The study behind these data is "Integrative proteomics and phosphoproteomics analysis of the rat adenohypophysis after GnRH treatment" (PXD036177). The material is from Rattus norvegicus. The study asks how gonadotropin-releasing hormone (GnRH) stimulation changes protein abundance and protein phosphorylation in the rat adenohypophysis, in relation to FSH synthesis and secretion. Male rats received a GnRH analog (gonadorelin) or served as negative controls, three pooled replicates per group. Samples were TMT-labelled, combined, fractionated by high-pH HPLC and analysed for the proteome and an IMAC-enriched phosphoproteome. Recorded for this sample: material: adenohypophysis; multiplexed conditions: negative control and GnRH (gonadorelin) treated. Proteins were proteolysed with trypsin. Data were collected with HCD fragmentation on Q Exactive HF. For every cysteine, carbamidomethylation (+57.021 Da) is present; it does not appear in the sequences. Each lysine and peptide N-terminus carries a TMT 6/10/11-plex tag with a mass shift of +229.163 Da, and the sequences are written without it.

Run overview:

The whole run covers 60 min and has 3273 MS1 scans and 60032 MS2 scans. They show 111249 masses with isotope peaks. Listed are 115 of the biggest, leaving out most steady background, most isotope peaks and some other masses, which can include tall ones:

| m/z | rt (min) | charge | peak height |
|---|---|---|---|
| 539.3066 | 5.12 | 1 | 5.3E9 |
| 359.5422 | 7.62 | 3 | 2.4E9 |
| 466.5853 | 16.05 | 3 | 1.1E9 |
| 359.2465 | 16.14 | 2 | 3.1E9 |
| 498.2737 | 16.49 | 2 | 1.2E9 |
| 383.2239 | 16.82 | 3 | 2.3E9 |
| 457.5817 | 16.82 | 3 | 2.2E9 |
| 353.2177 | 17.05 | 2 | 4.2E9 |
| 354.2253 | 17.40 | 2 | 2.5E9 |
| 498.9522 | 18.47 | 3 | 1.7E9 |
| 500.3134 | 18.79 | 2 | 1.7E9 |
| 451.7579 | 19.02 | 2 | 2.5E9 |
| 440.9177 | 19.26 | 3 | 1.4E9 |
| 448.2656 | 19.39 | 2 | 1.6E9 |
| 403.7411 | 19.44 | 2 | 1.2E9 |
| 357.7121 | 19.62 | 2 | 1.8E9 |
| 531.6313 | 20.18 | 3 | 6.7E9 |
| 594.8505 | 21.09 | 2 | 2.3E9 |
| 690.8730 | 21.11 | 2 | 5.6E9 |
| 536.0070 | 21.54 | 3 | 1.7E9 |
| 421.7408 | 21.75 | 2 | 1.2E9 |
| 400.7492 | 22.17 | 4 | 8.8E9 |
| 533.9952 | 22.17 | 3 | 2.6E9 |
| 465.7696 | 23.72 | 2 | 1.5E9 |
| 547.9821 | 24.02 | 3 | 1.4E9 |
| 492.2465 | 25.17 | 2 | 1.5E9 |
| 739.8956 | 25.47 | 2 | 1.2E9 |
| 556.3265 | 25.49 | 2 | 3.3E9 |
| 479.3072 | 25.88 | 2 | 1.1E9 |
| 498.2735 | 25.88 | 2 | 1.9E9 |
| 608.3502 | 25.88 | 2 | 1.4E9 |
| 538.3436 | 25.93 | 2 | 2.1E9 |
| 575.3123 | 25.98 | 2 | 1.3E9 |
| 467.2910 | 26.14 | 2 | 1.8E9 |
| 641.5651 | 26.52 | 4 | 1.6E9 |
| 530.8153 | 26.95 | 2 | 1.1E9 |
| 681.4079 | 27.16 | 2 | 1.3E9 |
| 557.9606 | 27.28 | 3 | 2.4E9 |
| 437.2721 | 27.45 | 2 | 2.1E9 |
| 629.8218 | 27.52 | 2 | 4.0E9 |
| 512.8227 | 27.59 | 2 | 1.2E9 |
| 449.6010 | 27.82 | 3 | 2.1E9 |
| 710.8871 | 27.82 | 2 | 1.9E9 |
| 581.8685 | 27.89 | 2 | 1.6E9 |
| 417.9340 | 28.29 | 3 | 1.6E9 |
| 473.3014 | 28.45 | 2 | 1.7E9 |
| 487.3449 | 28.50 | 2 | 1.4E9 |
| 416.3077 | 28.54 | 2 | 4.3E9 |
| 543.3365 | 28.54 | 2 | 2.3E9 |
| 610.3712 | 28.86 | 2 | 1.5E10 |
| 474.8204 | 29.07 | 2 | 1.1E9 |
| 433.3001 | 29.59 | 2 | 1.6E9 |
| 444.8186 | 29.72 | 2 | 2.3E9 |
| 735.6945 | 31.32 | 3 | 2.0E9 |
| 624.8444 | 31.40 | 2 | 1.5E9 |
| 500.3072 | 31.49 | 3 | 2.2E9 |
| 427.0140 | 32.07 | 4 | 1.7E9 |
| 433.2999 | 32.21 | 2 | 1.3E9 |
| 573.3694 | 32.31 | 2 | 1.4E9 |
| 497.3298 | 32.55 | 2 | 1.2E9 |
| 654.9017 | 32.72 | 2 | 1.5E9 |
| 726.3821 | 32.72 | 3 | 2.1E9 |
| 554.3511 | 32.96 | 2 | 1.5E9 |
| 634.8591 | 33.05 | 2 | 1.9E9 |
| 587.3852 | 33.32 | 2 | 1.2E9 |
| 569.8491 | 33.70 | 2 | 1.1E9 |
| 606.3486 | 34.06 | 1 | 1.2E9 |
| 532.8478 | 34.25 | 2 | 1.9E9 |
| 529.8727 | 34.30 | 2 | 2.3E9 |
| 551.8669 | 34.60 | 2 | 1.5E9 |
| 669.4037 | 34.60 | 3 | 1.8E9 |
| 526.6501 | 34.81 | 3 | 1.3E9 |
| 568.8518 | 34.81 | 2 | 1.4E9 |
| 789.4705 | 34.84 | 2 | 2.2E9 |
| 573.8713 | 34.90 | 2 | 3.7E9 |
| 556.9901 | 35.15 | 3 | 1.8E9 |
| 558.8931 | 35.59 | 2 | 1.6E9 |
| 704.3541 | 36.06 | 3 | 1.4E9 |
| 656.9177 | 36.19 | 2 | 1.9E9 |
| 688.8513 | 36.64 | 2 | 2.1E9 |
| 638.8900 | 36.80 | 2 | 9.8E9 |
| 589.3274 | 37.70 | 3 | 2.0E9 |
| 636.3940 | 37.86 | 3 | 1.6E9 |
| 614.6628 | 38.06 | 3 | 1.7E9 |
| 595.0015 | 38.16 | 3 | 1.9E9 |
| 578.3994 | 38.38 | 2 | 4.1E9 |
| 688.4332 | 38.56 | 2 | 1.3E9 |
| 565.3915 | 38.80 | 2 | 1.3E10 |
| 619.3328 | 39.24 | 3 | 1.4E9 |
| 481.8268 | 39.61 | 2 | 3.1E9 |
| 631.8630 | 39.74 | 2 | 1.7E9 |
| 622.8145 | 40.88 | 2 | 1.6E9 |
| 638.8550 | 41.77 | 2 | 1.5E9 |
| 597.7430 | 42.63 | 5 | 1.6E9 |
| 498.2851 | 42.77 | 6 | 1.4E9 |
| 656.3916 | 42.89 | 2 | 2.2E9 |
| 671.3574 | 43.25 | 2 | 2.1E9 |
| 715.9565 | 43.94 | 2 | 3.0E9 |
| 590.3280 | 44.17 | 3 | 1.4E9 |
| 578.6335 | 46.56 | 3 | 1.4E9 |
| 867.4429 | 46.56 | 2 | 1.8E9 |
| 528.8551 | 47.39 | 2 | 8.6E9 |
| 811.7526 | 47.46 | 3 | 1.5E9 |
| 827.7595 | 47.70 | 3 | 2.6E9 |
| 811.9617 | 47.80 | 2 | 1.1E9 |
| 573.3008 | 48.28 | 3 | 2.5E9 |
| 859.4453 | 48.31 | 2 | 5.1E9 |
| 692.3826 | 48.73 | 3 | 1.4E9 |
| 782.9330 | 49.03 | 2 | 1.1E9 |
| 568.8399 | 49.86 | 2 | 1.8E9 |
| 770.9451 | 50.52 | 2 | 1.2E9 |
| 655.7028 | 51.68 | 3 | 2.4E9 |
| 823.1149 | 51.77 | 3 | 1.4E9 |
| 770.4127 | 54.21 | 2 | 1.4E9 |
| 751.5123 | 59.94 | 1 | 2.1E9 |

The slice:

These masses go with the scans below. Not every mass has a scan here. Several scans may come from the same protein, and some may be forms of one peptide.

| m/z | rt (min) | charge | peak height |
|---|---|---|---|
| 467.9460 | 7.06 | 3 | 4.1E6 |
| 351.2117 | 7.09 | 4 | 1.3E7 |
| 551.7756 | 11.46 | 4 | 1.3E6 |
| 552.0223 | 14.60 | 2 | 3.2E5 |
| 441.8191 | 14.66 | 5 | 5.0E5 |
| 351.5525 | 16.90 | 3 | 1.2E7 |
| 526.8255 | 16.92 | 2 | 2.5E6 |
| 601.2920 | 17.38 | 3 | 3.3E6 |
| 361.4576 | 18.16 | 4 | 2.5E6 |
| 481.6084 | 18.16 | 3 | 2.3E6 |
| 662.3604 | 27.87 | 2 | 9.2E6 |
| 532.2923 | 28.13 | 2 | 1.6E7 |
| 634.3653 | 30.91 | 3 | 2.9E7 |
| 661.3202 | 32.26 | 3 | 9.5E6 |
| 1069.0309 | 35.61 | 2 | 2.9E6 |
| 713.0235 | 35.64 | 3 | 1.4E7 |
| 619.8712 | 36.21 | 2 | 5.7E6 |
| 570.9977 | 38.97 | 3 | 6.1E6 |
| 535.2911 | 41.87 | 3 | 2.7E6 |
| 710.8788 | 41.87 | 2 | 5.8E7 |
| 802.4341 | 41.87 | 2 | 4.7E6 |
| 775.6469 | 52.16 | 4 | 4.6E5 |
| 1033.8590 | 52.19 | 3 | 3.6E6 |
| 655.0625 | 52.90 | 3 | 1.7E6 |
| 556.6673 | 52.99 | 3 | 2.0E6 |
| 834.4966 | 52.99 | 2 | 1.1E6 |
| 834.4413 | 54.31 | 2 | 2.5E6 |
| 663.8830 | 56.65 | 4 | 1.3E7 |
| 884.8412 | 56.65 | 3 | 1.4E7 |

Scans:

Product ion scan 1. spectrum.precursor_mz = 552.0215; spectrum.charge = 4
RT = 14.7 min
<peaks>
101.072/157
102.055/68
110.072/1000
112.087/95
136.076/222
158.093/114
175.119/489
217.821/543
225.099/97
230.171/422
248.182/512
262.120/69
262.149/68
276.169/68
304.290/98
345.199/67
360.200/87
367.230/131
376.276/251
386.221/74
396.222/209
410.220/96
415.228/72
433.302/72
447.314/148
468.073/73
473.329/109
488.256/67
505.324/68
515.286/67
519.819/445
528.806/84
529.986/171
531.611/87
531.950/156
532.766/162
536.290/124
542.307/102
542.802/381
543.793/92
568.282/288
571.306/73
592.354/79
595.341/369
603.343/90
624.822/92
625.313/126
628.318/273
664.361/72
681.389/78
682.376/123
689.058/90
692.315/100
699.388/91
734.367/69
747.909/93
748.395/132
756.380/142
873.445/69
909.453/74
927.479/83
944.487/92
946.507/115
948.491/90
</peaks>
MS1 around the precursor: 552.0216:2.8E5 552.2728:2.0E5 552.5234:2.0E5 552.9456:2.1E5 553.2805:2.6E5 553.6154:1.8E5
Annotated peaks:
175.119  y1 +R
360.200  y3 +AN
488.256  y4 +Q
692.315  y6 +GM(ox)
367.230  b1 +H
595.341  b3 +LN(deam)
682.376  b4 +S
410.220  b5^2+ +H
532.766  b7^2+ +MN
568.282  b8^2+ +A
624.822  b9^2+ +L
158.093  y1-NH3
628.318  y6-CH4SO
756.380  y7-CH4SO
664.361  b4-H2O
101.072  imm(Q)
110.072  imm(H)
112.087  imm(R-NH3)
230.171  intact tag
Putative peptide: HLN(deam)SHMNALHQGM(ox)QANR, near certain

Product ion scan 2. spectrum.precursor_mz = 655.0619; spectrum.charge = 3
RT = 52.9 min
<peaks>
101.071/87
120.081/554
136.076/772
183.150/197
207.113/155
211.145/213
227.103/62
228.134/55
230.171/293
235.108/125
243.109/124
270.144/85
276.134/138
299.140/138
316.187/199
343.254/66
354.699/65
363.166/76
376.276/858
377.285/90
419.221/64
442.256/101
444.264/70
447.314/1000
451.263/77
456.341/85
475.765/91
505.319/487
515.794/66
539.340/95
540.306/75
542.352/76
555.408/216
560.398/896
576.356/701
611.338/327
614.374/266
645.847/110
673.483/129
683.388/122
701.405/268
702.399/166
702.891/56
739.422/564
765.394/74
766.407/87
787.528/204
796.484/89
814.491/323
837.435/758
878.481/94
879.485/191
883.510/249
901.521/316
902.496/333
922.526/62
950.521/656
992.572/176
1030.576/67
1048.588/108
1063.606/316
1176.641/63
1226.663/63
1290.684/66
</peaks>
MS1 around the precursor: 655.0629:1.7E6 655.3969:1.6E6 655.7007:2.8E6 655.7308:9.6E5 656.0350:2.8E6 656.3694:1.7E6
Annotated peaks:
376.276  y1 +K
447.314  y2 +A
560.398  y3 +L
673.483  y4 +L
787.528  y5 +N
444.264  b2 +VD
614.374  b4 +GI
701.405  b5 +S
814.491  b6 +I
901.521  b7 +S
1048.588  b8 +F
1176.641  b9 +Q
1290.684  b10 +N
683.388  b5-H2O
796.484  b6-H2O
883.510  b7-H2O
1030.576  b8-H2O
363.166  internal-SFQ
101.071  imm(Q)
120.081  imm(F)
230.171  intact tag
Putative peptide: VDGISISFQNLLAK, near certain

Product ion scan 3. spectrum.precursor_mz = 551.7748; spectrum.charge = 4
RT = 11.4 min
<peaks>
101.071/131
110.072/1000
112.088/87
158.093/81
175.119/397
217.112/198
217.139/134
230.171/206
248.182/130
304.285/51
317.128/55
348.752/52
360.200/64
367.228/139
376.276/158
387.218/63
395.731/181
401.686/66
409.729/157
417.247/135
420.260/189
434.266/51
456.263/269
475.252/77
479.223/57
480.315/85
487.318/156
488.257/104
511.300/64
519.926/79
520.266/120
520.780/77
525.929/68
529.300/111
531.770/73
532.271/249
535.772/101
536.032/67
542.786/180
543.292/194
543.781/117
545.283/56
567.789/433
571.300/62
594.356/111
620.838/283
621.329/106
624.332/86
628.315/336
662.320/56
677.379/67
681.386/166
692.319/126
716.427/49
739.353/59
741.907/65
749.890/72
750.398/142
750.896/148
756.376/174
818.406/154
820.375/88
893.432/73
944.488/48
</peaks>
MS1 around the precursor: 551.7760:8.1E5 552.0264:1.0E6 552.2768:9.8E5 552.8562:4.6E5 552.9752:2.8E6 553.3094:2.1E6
Relative to scan 1, the neutral mass is about 0.99 Da lighter. Shared peaks include scan 1's b1, y1, y3, y4 and y6. Moved by the same mass, divided by the ion's charge: that scan's b3 to 594.356, b4 to 681.386, b5^2+ to 409.729, b7^2+ to 532.271, b8^2+ to 567.789.
Annotated peaks:
175.119  y1 +R
360.200  y3 +AN
488.257  y4 +Q
692.319  y6 +GM(ox)
820.375  y7 +Q
479.223  y8^2+ +H
535.772  y9^2+ +L
367.228  b1 +H
480.315  b2 +L
594.356  b3 +N
681.386  b4 +S
409.729  b5^2+ +H
475.252  b6^2+ +M
532.271  b7^2+ +N
567.789  b8^2+ +A
624.332  b9^2+ +L
158.093  y1-NH3
571.300  y5-CH4SO
628.315  y6-CH4SO
756.376  y7-CH4SO
893.432  y8-CH4SO
317.128  internal-MNA
101.071  imm(Q)
110.072  imm(H)
112.088  imm(R-NH3)
230.171  intact tag
Putative peptide: HLNSHMNALHQGM(ox)QANR, near certain

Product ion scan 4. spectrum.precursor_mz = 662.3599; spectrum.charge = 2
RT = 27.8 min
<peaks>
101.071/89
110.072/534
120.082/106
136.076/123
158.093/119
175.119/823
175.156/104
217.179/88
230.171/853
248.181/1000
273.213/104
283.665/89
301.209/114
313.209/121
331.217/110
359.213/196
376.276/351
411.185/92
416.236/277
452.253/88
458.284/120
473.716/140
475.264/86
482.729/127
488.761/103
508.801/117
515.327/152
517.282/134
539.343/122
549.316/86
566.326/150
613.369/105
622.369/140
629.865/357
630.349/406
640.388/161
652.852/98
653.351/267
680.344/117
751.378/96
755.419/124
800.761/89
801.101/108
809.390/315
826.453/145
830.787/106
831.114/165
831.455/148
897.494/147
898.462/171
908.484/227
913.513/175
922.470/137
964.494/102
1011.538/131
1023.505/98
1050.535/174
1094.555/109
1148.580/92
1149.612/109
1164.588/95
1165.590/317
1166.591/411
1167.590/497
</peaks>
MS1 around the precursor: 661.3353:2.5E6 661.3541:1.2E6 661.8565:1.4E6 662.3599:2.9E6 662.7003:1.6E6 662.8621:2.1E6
Annotated peaks:
175.119  y1 +R
515.327  y4 +LQV
908.484  y7 +TYE
1023.505  y8 +D
301.209  b1 +A
416.236  b2 +D
517.282  b3 +T
680.344  b4 +Y
809.390  b5 +E
922.470  b6 +L
1050.535  b7 +Q
1149.612  b8 +V
158.093  y1-NH3
273.213  a1
653.351  prec-H2O^2+
101.071  imm(Q)
136.076  imm(Y)
230.171  intact tag
Putative peptide: ADTYELQVR, near certain

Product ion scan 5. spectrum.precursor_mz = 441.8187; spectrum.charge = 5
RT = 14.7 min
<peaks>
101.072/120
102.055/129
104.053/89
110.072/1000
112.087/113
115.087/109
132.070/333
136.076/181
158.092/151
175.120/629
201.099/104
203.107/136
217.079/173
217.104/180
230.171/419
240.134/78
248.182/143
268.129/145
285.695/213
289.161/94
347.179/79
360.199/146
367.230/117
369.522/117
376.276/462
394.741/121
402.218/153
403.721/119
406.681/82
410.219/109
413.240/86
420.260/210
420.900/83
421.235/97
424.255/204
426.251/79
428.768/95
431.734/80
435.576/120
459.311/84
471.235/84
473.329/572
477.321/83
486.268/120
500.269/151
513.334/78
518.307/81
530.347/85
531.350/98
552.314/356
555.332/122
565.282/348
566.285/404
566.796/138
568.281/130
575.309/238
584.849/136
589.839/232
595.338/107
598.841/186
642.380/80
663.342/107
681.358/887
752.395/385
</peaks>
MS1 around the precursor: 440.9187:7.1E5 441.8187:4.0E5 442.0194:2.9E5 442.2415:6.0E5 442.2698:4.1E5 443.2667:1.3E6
Annotated peaks:
175.120  y1 +R
289.161  y2 +N
360.199  y3 +A
367.230  b1 +H
595.338  b3 +LN(deam)
410.219  b5^2+ +SH
568.281  b8^2+ +MNA
158.092  y1-NH3
471.235  y4-NH3
101.072  imm(Q)
104.053  imm(M)
110.072  imm(H)
112.087  imm(R-NH3)
230.171  intact tag
Putative peptide: HLN(deam)SHMNALHQGM(ox)QANR, toss-up

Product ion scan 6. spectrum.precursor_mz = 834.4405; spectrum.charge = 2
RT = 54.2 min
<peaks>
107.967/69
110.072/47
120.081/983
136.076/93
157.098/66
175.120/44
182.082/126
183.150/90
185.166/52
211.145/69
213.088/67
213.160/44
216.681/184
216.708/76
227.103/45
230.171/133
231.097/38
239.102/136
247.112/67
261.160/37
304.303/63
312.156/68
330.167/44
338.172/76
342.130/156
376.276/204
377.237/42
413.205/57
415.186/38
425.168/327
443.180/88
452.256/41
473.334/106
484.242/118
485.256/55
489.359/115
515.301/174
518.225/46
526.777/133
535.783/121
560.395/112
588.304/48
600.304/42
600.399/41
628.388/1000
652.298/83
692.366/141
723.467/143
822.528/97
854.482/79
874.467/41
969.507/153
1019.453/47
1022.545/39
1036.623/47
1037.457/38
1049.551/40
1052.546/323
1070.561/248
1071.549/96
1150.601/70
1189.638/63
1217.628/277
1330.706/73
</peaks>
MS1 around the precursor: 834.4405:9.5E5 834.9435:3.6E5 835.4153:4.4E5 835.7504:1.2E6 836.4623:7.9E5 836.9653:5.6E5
Annotated peaks:
182.082  y1 +Y
239.102  y2 +G
338.172  y3 +V
515.301  b3 +DGL
628.388  b4 +L
854.482  b6 +PE
969.507  b7 +D
1070.561  b8 +T
1217.628  b9 +F
1330.706  b10 +I
1052.546  b8-H2O
1189.638  a9
157.098  internal-VG
183.150  internal-LP-CO
185.166  internal-IV-CO
211.145  internal-LP
213.160  internal-IV
227.103  internal-PE
261.160  internal-FI
342.130  internal-PED
443.180  internal-PEDT
120.081  imm(F)
136.076  imm(Y)
230.171  intact tag
Putative peptide: DGLLPEDTFIVGY, near certain

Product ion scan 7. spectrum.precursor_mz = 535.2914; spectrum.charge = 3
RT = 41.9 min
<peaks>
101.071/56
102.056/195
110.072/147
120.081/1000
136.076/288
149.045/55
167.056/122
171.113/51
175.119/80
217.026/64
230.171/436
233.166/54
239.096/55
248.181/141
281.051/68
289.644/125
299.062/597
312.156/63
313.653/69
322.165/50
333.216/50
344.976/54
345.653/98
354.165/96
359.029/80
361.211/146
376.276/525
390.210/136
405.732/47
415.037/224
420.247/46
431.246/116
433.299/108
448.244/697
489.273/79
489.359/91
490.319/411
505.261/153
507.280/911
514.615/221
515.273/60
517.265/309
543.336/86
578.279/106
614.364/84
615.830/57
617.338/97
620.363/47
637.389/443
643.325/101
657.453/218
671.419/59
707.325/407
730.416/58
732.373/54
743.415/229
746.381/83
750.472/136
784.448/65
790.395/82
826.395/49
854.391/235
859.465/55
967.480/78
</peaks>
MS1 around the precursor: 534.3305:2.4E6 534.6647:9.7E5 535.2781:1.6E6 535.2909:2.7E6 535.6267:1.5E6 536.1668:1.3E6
Annotated peaks:
376.276  y1 +K
490.319  y2 +N
637.389  y3 +F
750.472  y4 +L
431.246  b2 +SN
578.279  b3 +M(ox)
707.325  b4 +E
854.391  b5 +F
967.480  b6 +L
620.363  y3-NH3
643.325  b4-CH4SO
790.395  b5-CH4SO
826.395  a5
102.056  imm(E)
120.081  imm(F)
230.171  intact tag
Putative peptide: SNM(ox)EFLFNK, near certain

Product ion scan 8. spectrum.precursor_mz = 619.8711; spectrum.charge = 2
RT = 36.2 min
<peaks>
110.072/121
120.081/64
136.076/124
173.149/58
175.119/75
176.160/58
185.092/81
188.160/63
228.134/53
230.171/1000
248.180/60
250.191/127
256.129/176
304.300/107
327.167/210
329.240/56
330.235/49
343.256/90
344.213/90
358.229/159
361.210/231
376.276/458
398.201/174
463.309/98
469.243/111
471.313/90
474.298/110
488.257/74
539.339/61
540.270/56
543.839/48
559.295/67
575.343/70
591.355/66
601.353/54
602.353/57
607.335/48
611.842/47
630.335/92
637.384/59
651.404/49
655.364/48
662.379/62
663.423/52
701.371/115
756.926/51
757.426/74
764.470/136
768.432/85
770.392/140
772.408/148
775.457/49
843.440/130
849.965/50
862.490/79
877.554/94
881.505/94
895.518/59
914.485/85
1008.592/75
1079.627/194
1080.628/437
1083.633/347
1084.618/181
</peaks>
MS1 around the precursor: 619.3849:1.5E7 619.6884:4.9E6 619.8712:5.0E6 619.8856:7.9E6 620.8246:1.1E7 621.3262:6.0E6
Annotated peaks:
376.276  y1 +K
637.384  y4 +GGF
768.432  y5 +M
881.505  y6 +I
358.229  b1 +Q
471.313  b2 +I
602.353  b3 +M
330.235  a1
120.081  imm(F)
230.171  intact tag
Putative peptide: QIMGGFK, very likely

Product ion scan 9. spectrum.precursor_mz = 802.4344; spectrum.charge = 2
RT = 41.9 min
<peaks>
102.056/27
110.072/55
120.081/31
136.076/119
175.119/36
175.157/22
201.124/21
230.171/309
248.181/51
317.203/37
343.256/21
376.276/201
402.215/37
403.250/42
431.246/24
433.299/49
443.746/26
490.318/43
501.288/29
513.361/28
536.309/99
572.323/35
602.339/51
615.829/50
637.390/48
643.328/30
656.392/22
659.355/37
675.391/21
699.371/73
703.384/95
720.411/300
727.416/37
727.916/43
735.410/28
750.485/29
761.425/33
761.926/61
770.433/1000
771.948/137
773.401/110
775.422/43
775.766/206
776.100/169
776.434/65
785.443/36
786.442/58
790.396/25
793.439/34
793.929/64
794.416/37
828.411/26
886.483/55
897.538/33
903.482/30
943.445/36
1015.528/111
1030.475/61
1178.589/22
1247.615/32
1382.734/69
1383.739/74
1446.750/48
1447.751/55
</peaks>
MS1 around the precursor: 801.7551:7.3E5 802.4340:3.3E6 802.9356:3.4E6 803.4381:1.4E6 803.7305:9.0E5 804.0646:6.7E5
Same neutral mass as scan 7, in a different charge state and at about the same time. The peaks in common include that scan's b2, y1, y2, y3 and y4.
Annotated peaks:
376.276  y1 +K
490.318  y2 +N
637.390  y3 +F
750.485  y4 +L
897.538  y5 +F
317.203  b1 +S
431.246  b2 +N
643.328  b4-CH4SO
790.396  b5-CH4SO
903.482  b6-CH4SO
403.250  a2
770.433  prec-CH4SO^2+
793.439  prec-H2O^2+
793.929  prec-NH3^2+
102.056  imm(E)
120.081  imm(F)
230.171  intact tag
Putative peptide: SNM(ox)EFLFNK, very likely

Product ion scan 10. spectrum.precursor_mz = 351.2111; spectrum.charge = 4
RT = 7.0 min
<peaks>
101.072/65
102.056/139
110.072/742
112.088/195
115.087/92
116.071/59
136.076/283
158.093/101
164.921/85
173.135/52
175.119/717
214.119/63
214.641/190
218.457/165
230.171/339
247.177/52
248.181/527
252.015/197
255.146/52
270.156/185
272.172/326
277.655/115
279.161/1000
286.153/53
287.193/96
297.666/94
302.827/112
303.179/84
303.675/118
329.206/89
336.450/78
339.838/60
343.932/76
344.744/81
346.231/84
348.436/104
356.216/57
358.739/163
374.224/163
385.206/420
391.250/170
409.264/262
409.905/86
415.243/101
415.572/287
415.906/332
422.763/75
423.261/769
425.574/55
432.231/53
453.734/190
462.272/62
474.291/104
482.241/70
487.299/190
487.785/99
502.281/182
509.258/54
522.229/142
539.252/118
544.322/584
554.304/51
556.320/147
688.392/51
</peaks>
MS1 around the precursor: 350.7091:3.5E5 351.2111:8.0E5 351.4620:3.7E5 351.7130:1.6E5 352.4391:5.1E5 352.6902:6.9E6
Annotated peaks:
175.119  y1 +R
272.172  y2 +P
214.641  y3^2+ +R
279.161  y4^2+ +E
358.739  b2^2+ +EK
423.261  b3^2+ +E
487.785  b4^2+ +E
409.905  b6^3+ +RP
158.093  y1-NH3
255.146  y2-NH3
270.156  y4-H2O^2+
102.056  imm(E)
112.088  imm(R-NH3)
230.171  intact tag
Putative peptide: EKEERPR, very likely

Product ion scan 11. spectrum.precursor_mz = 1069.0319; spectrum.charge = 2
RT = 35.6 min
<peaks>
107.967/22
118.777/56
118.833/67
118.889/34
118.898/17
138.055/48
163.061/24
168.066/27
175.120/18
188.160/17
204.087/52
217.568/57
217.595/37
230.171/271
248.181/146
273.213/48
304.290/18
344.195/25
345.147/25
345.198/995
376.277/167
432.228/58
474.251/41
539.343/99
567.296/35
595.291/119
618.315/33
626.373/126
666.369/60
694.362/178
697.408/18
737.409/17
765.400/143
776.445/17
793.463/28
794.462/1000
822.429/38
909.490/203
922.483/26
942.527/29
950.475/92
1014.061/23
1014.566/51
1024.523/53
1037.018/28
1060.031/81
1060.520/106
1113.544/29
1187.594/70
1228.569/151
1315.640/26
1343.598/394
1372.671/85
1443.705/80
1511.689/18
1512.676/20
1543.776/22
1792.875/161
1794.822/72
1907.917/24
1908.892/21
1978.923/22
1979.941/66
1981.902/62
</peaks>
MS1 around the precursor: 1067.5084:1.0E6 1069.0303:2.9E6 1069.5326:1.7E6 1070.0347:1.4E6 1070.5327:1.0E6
Annotated peaks:
376.277  y1 +K
539.343  y2 +Y
626.373  y3 +S
697.408  y4 +A
794.462  y5 +P
909.490  y6 +D
1024.523  y7 +D
1187.594  y8 +Y
1315.640  y9 +Q
1372.671  y10 +G
1443.705  y11 +A
1792.875  y14 +SYV
345.198  b1 +N(deam)
432.228  b2 +S
595.291  b3 +Y
694.362  b4 +V
765.400  b5 +A
822.429  b6 +G
950.475  b7 +Q
1113.544  b8 +Y
1228.569  b9 +D
1343.598  b10 +D
1511.689  b12 +PA
776.445  y5-H2O
567.296  a3
666.369  a4
737.409  a5
922.483  a7
1060.031  prec-H2O^2+
1060.520  prec-NH3^2+
230.171  intact tag
Putative peptide: N(deam)SYVAGQYDDPASYK, near certain

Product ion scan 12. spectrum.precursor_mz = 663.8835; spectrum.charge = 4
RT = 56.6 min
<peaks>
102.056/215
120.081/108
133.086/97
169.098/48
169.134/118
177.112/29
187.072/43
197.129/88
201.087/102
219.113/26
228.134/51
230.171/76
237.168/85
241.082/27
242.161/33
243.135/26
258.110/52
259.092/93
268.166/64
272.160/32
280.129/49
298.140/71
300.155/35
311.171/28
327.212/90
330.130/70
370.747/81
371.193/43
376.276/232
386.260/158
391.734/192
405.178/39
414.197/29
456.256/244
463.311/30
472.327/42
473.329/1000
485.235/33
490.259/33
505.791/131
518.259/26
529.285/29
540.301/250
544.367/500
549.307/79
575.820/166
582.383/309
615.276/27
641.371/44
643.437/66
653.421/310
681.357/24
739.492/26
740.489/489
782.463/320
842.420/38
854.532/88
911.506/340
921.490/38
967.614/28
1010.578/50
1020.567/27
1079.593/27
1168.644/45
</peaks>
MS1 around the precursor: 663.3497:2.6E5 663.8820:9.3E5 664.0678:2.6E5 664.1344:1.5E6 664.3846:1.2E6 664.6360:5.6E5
Annotated peaks:
376.276  y1 +K
473.329  y2 +P
237.168  y2^2+
544.367  y3 +A
643.437  y4 +V
740.489  y5 +P
370.747  y5^2+
854.532  y6 +N
967.614  y7 +L
386.260  b2 +GV
582.383  b4 +PV
653.421  b5 +A
782.463  b6 +E
911.506  b7 +E
1010.578  b8 +V
1168.644  b10 +SA
1079.593  b9-H2O
169.098  internal-AP
169.134  internal-VP-CO
187.072  internal-GE
197.129  internal-VP
201.087  internal-AE
219.113  internal-FA
228.134  internal-LN
241.082  internal-EE-H2O
243.135  internal-EL
258.110  internal-AGE
259.092  internal-EE
268.166  internal-PVA
272.160  internal-SAL
300.155  internal-VAE
311.171  internal-NPV
330.130  internal-AEE
371.193  internal-AGEL
405.178  internal-FAGE
414.197  internal-GELN
102.056  imm(E)
120.081  imm(F)
230.171  intact tag
Putative peptide: GVPVAEEVSALFAGELNPVAPK, near certain

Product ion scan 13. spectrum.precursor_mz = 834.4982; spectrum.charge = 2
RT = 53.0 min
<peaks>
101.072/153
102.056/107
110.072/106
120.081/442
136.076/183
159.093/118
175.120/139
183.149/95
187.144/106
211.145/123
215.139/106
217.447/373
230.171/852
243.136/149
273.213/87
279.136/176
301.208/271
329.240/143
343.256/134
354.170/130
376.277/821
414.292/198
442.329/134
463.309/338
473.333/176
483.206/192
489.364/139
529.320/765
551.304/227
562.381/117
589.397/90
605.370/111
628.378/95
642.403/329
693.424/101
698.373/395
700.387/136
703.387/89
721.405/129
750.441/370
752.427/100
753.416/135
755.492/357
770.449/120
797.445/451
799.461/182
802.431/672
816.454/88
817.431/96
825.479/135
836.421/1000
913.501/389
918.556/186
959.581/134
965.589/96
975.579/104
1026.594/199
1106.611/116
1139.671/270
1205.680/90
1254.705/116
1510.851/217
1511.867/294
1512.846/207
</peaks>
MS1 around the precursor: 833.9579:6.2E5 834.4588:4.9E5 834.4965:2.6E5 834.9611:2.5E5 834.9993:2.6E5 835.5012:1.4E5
Annotated peaks:
376.277  y1 +K
463.309  y2 +S
562.381  y3 +V
693.424  y4 +M
750.441  y5 +G
913.501  y6 +Y
1026.594  y7 +L
1139.671  y8 +L
1254.705  y9 +D
301.208  b1 +A
414.292  b2 +L
529.320  b3 +D
642.403  b4 +L
755.492  b5 +L
918.556  b6 +Y
975.579  b7 +G
1106.611  b8 +M
1205.680  b9 +V
273.213  a1
825.479  prec-H2O^2+
136.076  imm(Y)
230.171  intact tag
Putative peptide: ALDLLYGMVSK, near certain

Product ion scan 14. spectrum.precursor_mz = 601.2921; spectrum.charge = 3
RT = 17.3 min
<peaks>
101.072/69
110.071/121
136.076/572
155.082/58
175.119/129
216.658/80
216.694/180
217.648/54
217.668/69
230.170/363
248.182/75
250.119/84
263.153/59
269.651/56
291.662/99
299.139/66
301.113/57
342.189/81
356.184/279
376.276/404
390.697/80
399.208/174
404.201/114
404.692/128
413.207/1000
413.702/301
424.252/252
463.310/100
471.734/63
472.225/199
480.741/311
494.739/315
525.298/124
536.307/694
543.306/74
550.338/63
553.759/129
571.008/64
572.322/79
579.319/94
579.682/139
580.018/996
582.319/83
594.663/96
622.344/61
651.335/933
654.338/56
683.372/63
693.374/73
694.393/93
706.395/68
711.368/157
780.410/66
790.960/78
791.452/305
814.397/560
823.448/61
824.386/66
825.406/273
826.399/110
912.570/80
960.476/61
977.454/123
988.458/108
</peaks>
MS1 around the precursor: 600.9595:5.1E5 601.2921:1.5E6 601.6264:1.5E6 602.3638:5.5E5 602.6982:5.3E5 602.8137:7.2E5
Annotated peaks:
376.276  y1 +K
536.307  y2 +C
651.335  y3 +D
814.397  y4 +Y
977.454  y5 +Y
424.252  b2 +GH
525.298  b3 +T
263.153  b3^2+
582.319  b4 +G
291.662  b4^2+
711.368  b5 +E
356.184  b5^2+
825.406  b6 +N
413.207  b6^2+
494.739  b7^2+ +Y
404.201  b6-H2O^2+
404.692  b6-NH3^2+
683.372  a5
301.113  internal-GEN
110.071  imm(H)
136.076  imm(Y)
230.170  intact tag
Putative peptide: GHTGENYYDCK, near certain

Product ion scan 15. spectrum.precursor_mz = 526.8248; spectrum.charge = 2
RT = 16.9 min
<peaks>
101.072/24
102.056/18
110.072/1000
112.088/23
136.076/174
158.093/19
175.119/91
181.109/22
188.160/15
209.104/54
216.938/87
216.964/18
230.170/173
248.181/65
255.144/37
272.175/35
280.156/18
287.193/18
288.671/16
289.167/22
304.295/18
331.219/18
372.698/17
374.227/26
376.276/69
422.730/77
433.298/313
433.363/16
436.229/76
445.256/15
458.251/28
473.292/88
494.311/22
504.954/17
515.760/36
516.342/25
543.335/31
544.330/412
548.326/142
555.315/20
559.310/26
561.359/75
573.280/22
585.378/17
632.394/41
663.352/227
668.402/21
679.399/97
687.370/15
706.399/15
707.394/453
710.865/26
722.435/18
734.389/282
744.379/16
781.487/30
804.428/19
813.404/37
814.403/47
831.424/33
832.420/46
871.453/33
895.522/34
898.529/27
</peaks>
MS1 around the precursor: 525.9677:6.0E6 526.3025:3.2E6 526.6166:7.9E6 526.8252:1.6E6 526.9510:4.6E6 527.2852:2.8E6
Annotated peaks:
175.119  y1 +R
272.175  y2 +P
585.378  y5 +SII
722.435  y6 +H
331.219  b1 +T
555.315  b3 +HS
668.402  b4 +I
781.487  b5 +I
158.093  y1-NH3
255.144  y2-NH3
110.072  imm(H)
112.088  imm(R-NH3)
230.170  intact tag
Putative peptide: THSIIPR, near certain

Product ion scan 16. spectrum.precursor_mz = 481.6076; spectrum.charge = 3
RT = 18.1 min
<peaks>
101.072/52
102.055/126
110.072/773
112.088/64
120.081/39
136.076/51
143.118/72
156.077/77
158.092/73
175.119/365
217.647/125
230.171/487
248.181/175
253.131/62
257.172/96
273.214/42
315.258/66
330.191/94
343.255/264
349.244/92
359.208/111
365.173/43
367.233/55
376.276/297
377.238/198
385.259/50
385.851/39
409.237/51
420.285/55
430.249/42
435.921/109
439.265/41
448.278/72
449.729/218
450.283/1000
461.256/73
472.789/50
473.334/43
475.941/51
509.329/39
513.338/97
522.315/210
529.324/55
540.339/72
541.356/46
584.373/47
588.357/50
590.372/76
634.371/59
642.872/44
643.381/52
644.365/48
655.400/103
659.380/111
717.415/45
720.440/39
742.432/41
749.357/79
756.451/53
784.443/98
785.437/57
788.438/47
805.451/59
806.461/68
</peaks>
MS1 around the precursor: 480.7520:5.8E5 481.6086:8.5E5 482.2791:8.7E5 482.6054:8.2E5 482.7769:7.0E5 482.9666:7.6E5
Annotated peaks:
156.077  y1 +H
253.131  y2 +P
409.237  y3 +R
522.315  y4 +L
659.380  y5 +H
330.191  y5^2+
343.255  b1 +I
541.356  b3 +PT
655.400  b4 +N
784.443  b5 +E
461.256  b6^2+ +H
315.258  a1
756.451  a5
102.055  imm(E)
110.072  imm(H)
112.088  imm(R-NH3)
230.171  intact tag
Putative peptide: IPTNEHLRPH, near certain

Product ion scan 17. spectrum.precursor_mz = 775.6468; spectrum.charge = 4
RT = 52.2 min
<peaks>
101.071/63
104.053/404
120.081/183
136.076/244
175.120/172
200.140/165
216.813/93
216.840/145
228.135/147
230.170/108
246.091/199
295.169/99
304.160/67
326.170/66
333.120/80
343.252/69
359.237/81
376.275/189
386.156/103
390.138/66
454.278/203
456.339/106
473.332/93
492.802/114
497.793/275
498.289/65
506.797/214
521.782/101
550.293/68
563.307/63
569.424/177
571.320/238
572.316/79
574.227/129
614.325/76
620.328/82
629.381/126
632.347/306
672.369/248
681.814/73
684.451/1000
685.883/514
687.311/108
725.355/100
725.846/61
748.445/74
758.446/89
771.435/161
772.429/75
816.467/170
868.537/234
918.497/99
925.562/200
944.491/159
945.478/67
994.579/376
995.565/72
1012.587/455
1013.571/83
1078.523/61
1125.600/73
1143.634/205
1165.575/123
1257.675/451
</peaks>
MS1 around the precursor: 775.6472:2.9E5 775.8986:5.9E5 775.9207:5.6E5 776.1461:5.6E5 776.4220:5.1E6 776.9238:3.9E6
Annotated peaks:
175.120  y1 +R
359.237  y3 +LA
571.320  y5 +PD
672.369  y6 +T
771.435  y7 +V
918.497  y8 +F
1165.575  y10 +SC
632.347  b4
944.491  b7 +PSQ
228.135  internal-GVA
326.170  internal-PDL
101.071  imm(Q)
120.081  imm(F)
136.076  imm(Y)
230.170  intact tag
Putative peptide: DLSSPSQYDTGVALTGLSCFVTPDLAR, very likely

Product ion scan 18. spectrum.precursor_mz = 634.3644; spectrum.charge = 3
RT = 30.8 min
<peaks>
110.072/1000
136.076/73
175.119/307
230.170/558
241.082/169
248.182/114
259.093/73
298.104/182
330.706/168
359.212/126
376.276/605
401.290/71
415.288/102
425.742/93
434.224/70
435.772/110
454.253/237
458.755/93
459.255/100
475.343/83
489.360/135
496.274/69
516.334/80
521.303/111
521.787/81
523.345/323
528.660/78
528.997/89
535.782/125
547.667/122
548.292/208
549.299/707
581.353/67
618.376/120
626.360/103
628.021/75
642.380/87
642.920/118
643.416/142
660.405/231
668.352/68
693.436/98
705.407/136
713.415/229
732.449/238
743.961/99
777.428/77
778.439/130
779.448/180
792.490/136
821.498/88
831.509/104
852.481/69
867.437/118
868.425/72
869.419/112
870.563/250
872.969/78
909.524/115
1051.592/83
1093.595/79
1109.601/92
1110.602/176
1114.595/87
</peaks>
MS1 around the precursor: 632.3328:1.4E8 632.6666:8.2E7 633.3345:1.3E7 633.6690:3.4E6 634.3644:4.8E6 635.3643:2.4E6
Annotated peaks:
376.276  y1 +K
489.360  y2 +L
732.449  y5 +GAD
831.509  y6 +V
1051.592  y8 +GY
642.380  b4
713.415  b5 +A
425.742  b6^2+ +H
454.253  b7^2+ +G
535.782  b8^2+ +Y
110.072  imm(H)
136.076  imm(Y)
230.170  intact tag
Putative peptide: LANNAHGYVGADLK, near certain

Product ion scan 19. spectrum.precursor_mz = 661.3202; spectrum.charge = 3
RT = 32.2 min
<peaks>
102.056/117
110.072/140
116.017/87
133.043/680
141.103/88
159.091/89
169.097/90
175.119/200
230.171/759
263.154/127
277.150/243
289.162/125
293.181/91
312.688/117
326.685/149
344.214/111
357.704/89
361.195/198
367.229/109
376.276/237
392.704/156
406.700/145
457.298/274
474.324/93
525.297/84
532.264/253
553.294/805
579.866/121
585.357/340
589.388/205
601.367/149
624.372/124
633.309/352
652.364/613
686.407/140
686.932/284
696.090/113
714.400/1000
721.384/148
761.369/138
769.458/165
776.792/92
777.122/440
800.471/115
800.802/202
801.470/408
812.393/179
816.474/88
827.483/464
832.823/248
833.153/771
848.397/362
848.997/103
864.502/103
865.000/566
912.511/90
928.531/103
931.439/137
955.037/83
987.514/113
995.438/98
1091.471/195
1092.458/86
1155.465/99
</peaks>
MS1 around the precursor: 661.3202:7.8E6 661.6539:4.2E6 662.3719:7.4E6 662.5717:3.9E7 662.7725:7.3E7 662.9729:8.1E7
Annotated peaks:
175.119  y1 +R
289.162  y2 +N
532.264  y4 +GW
633.309  y5 +T
761.369  y6 +Q
848.397  y7 +S
995.438  y8 +M(ox)
1155.465  y9 +C
344.214  b1 +N
457.298  b2 +I
585.357  b3 +Q
714.400  b4 +E
827.483  b5 +I
987.514  b6 +C
931.439  y8-CH4SO
1091.471  y9-CH4SO
686.407  a4
102.056  imm(E)
133.043  imm(C(cam))
159.091  imm(W)
230.171  intact tag
Putative peptide: NIQEICM(ox)SQTGWNR, near certain

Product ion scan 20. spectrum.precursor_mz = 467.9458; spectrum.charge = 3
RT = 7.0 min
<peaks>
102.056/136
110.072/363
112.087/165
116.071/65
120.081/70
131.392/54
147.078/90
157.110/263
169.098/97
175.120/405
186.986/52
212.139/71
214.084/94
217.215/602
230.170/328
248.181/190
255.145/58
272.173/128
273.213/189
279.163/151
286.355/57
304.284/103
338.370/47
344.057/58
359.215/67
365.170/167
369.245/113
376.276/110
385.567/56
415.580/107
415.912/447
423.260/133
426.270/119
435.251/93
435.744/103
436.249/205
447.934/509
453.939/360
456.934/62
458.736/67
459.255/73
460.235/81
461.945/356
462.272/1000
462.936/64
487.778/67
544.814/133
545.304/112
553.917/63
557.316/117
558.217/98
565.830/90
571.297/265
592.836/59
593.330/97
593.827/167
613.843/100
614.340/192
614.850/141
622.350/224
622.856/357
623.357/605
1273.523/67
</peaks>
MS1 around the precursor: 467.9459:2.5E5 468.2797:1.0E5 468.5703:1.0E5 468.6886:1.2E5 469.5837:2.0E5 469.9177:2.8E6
The same neutral mass as scan 10, in a different charge state and at about the same time. The peaks in common include that scan's b3^2+, b4^2+, y1, y2 and y4^2+.
Annotated peaks:
175.120  y1 +R
272.173  y2 +P
557.316  y4 +ER
279.163  y4^2+
359.215  b1 +E
423.260  b3^2+ +KE
487.778  b4^2+ +E
565.830  b5^2+ +R
157.110  y1-H2O
255.145  y2-NH3
461.945  prec-H2O^3+
462.272  prec-NH3^3+
102.056  imm(E)
112.087  imm(R-NH3)
230.170  intact tag
Putative peptide: EKEERPR, very likely

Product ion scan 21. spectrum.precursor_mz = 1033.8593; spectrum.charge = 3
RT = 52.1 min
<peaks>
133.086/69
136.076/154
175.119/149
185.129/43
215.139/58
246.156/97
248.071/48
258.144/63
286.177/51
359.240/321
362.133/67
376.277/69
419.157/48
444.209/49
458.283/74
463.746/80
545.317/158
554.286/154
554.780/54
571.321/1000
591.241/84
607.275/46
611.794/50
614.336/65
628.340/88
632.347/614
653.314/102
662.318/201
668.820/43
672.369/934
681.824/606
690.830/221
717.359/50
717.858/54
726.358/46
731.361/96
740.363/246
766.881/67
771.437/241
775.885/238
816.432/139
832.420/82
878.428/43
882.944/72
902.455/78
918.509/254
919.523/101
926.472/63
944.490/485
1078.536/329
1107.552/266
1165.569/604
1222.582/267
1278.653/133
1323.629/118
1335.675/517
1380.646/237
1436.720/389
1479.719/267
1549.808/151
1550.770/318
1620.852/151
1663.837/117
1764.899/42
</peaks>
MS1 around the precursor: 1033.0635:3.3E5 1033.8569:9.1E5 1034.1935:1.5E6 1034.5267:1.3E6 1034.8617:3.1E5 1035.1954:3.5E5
The same neutral mass as scan 17, at another charge and at about the same time. The peaks in common include that scan's b7, y1, y3, y5, y6, y7, y8 and y10.
Annotated peaks:
175.119  y1 +R
246.156  y2 +A
359.240  y3 +L
571.321  y5 +PD
672.369  y6 +T
771.437  y7 +V
918.509  y8 +F
1078.536  y9 +C
1165.569  y10 +S
1278.653  y11 +L
1335.675  y12 +G
1436.720  y13 +T
1549.808  y14 +L
1620.852  y15 +A
458.283  b2 +DL
545.317  b3 +S
632.347  b4 +S
816.432  b6 +PS
944.490  b7 +Q
1107.552  b8 +Y
1222.582  b9 +D
1323.629  b10 +T
1380.646  b11 +G
1479.719  b12 +V
1550.770  b13 +A
1663.837  b14 +L
1764.899  b15 +T
614.336  b4-H2O
926.472  b7-H2O
185.129  internal-AL
215.139  internal-LT
248.071  internal-SC
258.144  internal-TGV
286.177  internal-ALT
591.241  internal-PSQYD
136.076  imm(Y)
Putative peptide: DLSSPSQYDTGVALTGLSCFVTPDLAR, near certain

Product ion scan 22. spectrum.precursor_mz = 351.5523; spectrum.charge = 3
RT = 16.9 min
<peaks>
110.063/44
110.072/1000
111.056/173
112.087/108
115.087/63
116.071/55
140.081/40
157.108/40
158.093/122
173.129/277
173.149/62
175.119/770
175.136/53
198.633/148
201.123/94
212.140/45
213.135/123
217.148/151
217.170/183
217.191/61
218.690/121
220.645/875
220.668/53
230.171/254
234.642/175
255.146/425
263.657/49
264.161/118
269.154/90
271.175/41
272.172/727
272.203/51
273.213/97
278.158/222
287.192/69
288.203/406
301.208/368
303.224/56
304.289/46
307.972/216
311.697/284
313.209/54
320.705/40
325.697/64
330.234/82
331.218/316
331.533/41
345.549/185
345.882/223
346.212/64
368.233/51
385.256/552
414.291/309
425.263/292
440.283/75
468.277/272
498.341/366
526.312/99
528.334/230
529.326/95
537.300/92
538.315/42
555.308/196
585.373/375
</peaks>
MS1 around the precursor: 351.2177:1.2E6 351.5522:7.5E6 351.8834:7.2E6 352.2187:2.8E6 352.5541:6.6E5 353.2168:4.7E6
The same neutral mass as scan 15, at another charge and at about the same time. Recurring here: scan 15's b1, b3, y1, y2 and y5.
Annotated peaks:
175.119  y1 +R
272.172  y2 +P
385.256  y3 +I
498.341  y4 +I
585.373  y5 +S
331.218  b1 +T
468.277  b2 +H
234.642  b2^2+
555.308  b3 +S
278.158  b3^2+
157.108  y1-H2O
158.093  y1-NH3
255.146  y2-NH3
368.233  y3-NH3
537.300  b3-H2O
269.154  b3-H2O^2+
325.697  b4-H2O^2+
303.224  a1
440.283  a2
345.549  prec-H2O^3+
173.129  internal-SI-CO
201.123  internal-SI
110.072  imm(H)
112.087  imm(R-NH3)
230.171  intact tag
345.882  prec-H2O^3+ iso1
Putative peptide: THSIIPR, near certain

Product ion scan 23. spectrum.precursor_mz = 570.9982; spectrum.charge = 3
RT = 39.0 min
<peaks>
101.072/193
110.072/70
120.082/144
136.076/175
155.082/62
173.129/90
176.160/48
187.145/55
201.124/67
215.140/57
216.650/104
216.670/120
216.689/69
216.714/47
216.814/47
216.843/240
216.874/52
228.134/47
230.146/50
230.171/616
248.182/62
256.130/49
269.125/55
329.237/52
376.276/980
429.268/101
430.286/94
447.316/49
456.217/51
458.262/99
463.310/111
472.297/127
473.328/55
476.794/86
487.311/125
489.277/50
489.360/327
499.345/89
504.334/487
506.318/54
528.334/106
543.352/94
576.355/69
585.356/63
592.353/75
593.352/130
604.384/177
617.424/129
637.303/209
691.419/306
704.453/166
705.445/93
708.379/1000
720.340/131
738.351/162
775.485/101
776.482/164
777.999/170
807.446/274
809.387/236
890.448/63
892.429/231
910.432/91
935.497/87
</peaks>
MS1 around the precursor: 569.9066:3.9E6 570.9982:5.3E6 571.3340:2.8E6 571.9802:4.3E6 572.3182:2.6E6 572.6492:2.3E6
Annotated peaks:
376.276  y1 +K
504.334  y2 +Q
617.424  y3 +L
704.453  y4 +S
775.485  y5 +A
329.237  b1 +V
430.286  b2 +T
593.352  b3 +Y
708.379  b4 +D
807.446  b5 +V
935.497  b6 +Q
487.311  y2-NH3
101.072  imm(Q)
136.076  imm(Y)
230.171  intact tag
776.482  y5 iso1
Putative peptide: VTYDVQASLQK at M+1, very likely; else VTYDVQ(deam)ASLQK, long shot

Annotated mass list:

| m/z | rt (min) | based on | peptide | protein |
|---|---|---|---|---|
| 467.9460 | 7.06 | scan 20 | EKEERPR | Ap3d1 |
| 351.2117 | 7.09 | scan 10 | EKEERPR | Ap3d1 |
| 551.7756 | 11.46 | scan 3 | HLNSHMNALHQGM(ox)QANR | G6pdx |
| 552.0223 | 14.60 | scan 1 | HLN(deam)SHMNALHQGM(ox)QANR | G6pdx |
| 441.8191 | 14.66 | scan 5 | HLN(deam)SHMNALHQGM(ox)QANR (only a guess) | G6pdx, if the peptide is right |
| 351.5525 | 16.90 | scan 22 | THSIIPR | Trrap |
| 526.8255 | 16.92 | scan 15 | THSIIPR | Trrap |
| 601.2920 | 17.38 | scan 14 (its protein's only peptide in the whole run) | GHTGENYYDCK | Zfp619l1 (rests on one peptide) |
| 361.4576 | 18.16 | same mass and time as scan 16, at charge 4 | IPTNEHLRPH | Trrap |
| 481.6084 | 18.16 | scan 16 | IPTNEHLRPH | Trrap |
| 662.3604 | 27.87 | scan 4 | ADTYELQVR | Magt1 |
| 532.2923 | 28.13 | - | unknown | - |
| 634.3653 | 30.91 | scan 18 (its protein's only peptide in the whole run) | LANNAHGYVGADLK | Afg2a (rests on one peptide) |
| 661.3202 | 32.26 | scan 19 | NIQEICM(ox)SQTGWNR | G6pdx |
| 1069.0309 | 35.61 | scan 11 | N(deam)SYVAGQYDDPASYK | G6pdx |
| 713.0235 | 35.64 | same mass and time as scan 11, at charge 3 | N(deam)SYVAGQYDDPASYK | G6pdx |
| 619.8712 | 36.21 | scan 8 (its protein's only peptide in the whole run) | QIMGGFK | Pacsin1 (rests on one peptide) |
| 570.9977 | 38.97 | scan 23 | VTYDVQASLQK at M+1 (modification uncertain) | Ap3d1 |
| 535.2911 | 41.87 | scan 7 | SNM(ox)EFLFNK | Magt1 |
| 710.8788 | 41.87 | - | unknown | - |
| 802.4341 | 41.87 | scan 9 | SNM(ox)EFLFNK | Magt1 |
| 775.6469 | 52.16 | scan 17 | DLSSPSQYDTGVALTGLSCFVTPDLAR | Ap3d1 |
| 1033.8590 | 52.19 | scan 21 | DLSSPSQYDTGVALTGLSCFVTPDLAR | Ap3d1 |
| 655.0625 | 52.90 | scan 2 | VDGISISFQNLLAK | Ap3d1 |
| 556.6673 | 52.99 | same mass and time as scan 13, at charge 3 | ALDLLYGMVSK | Ap3d1 |
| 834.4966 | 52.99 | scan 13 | ALDLLYGMVSK | Ap3d1 |
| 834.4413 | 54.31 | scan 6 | DGLLPEDTFIVGY | G6pdx |
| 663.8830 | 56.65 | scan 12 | GVPVAEEVSALFAGELNPVAPK | Ap3d1 |
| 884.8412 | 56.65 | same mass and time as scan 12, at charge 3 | GVPVAEEVSALFAGELNPVAPK | Ap3d1 |

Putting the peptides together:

- Scans 1, 3, 6, 11 and 19: 4 peptides of Glucose-6-phosphate 1-dehydrogenase (G6pdx, P05370). These scans cover residues 58-70, 105-136 and 153-166 of its 515 residues. Scan 5 may belong here too.
- Scans 2, 10, 12, 13, 17, 20, 21 and 23: 6 peptides of AP-3 complex subunit delta-1 (Ap3d1, F7F0K5). These scans cover residues 119-145, 360-370, 589-610, 932-938, 984-994 and 1125-1138 of its 1204 residues.
- Scans 4, 7 and 9: 2 peptides of Dolichyl-diphosphooligosaccharide--protein glycosyltransferase subunit MAGT1 (Magt1, O35777). These scans cover residues 151-159 and 208-216 of its 335 residues.
- Scans 15, 16 and 22: 2 peptides of Transformation/transcription domain-associated protein (Trrap, A0ABK0M266). These scans cover residues 100-109 and 211-217 of its 3899 residues.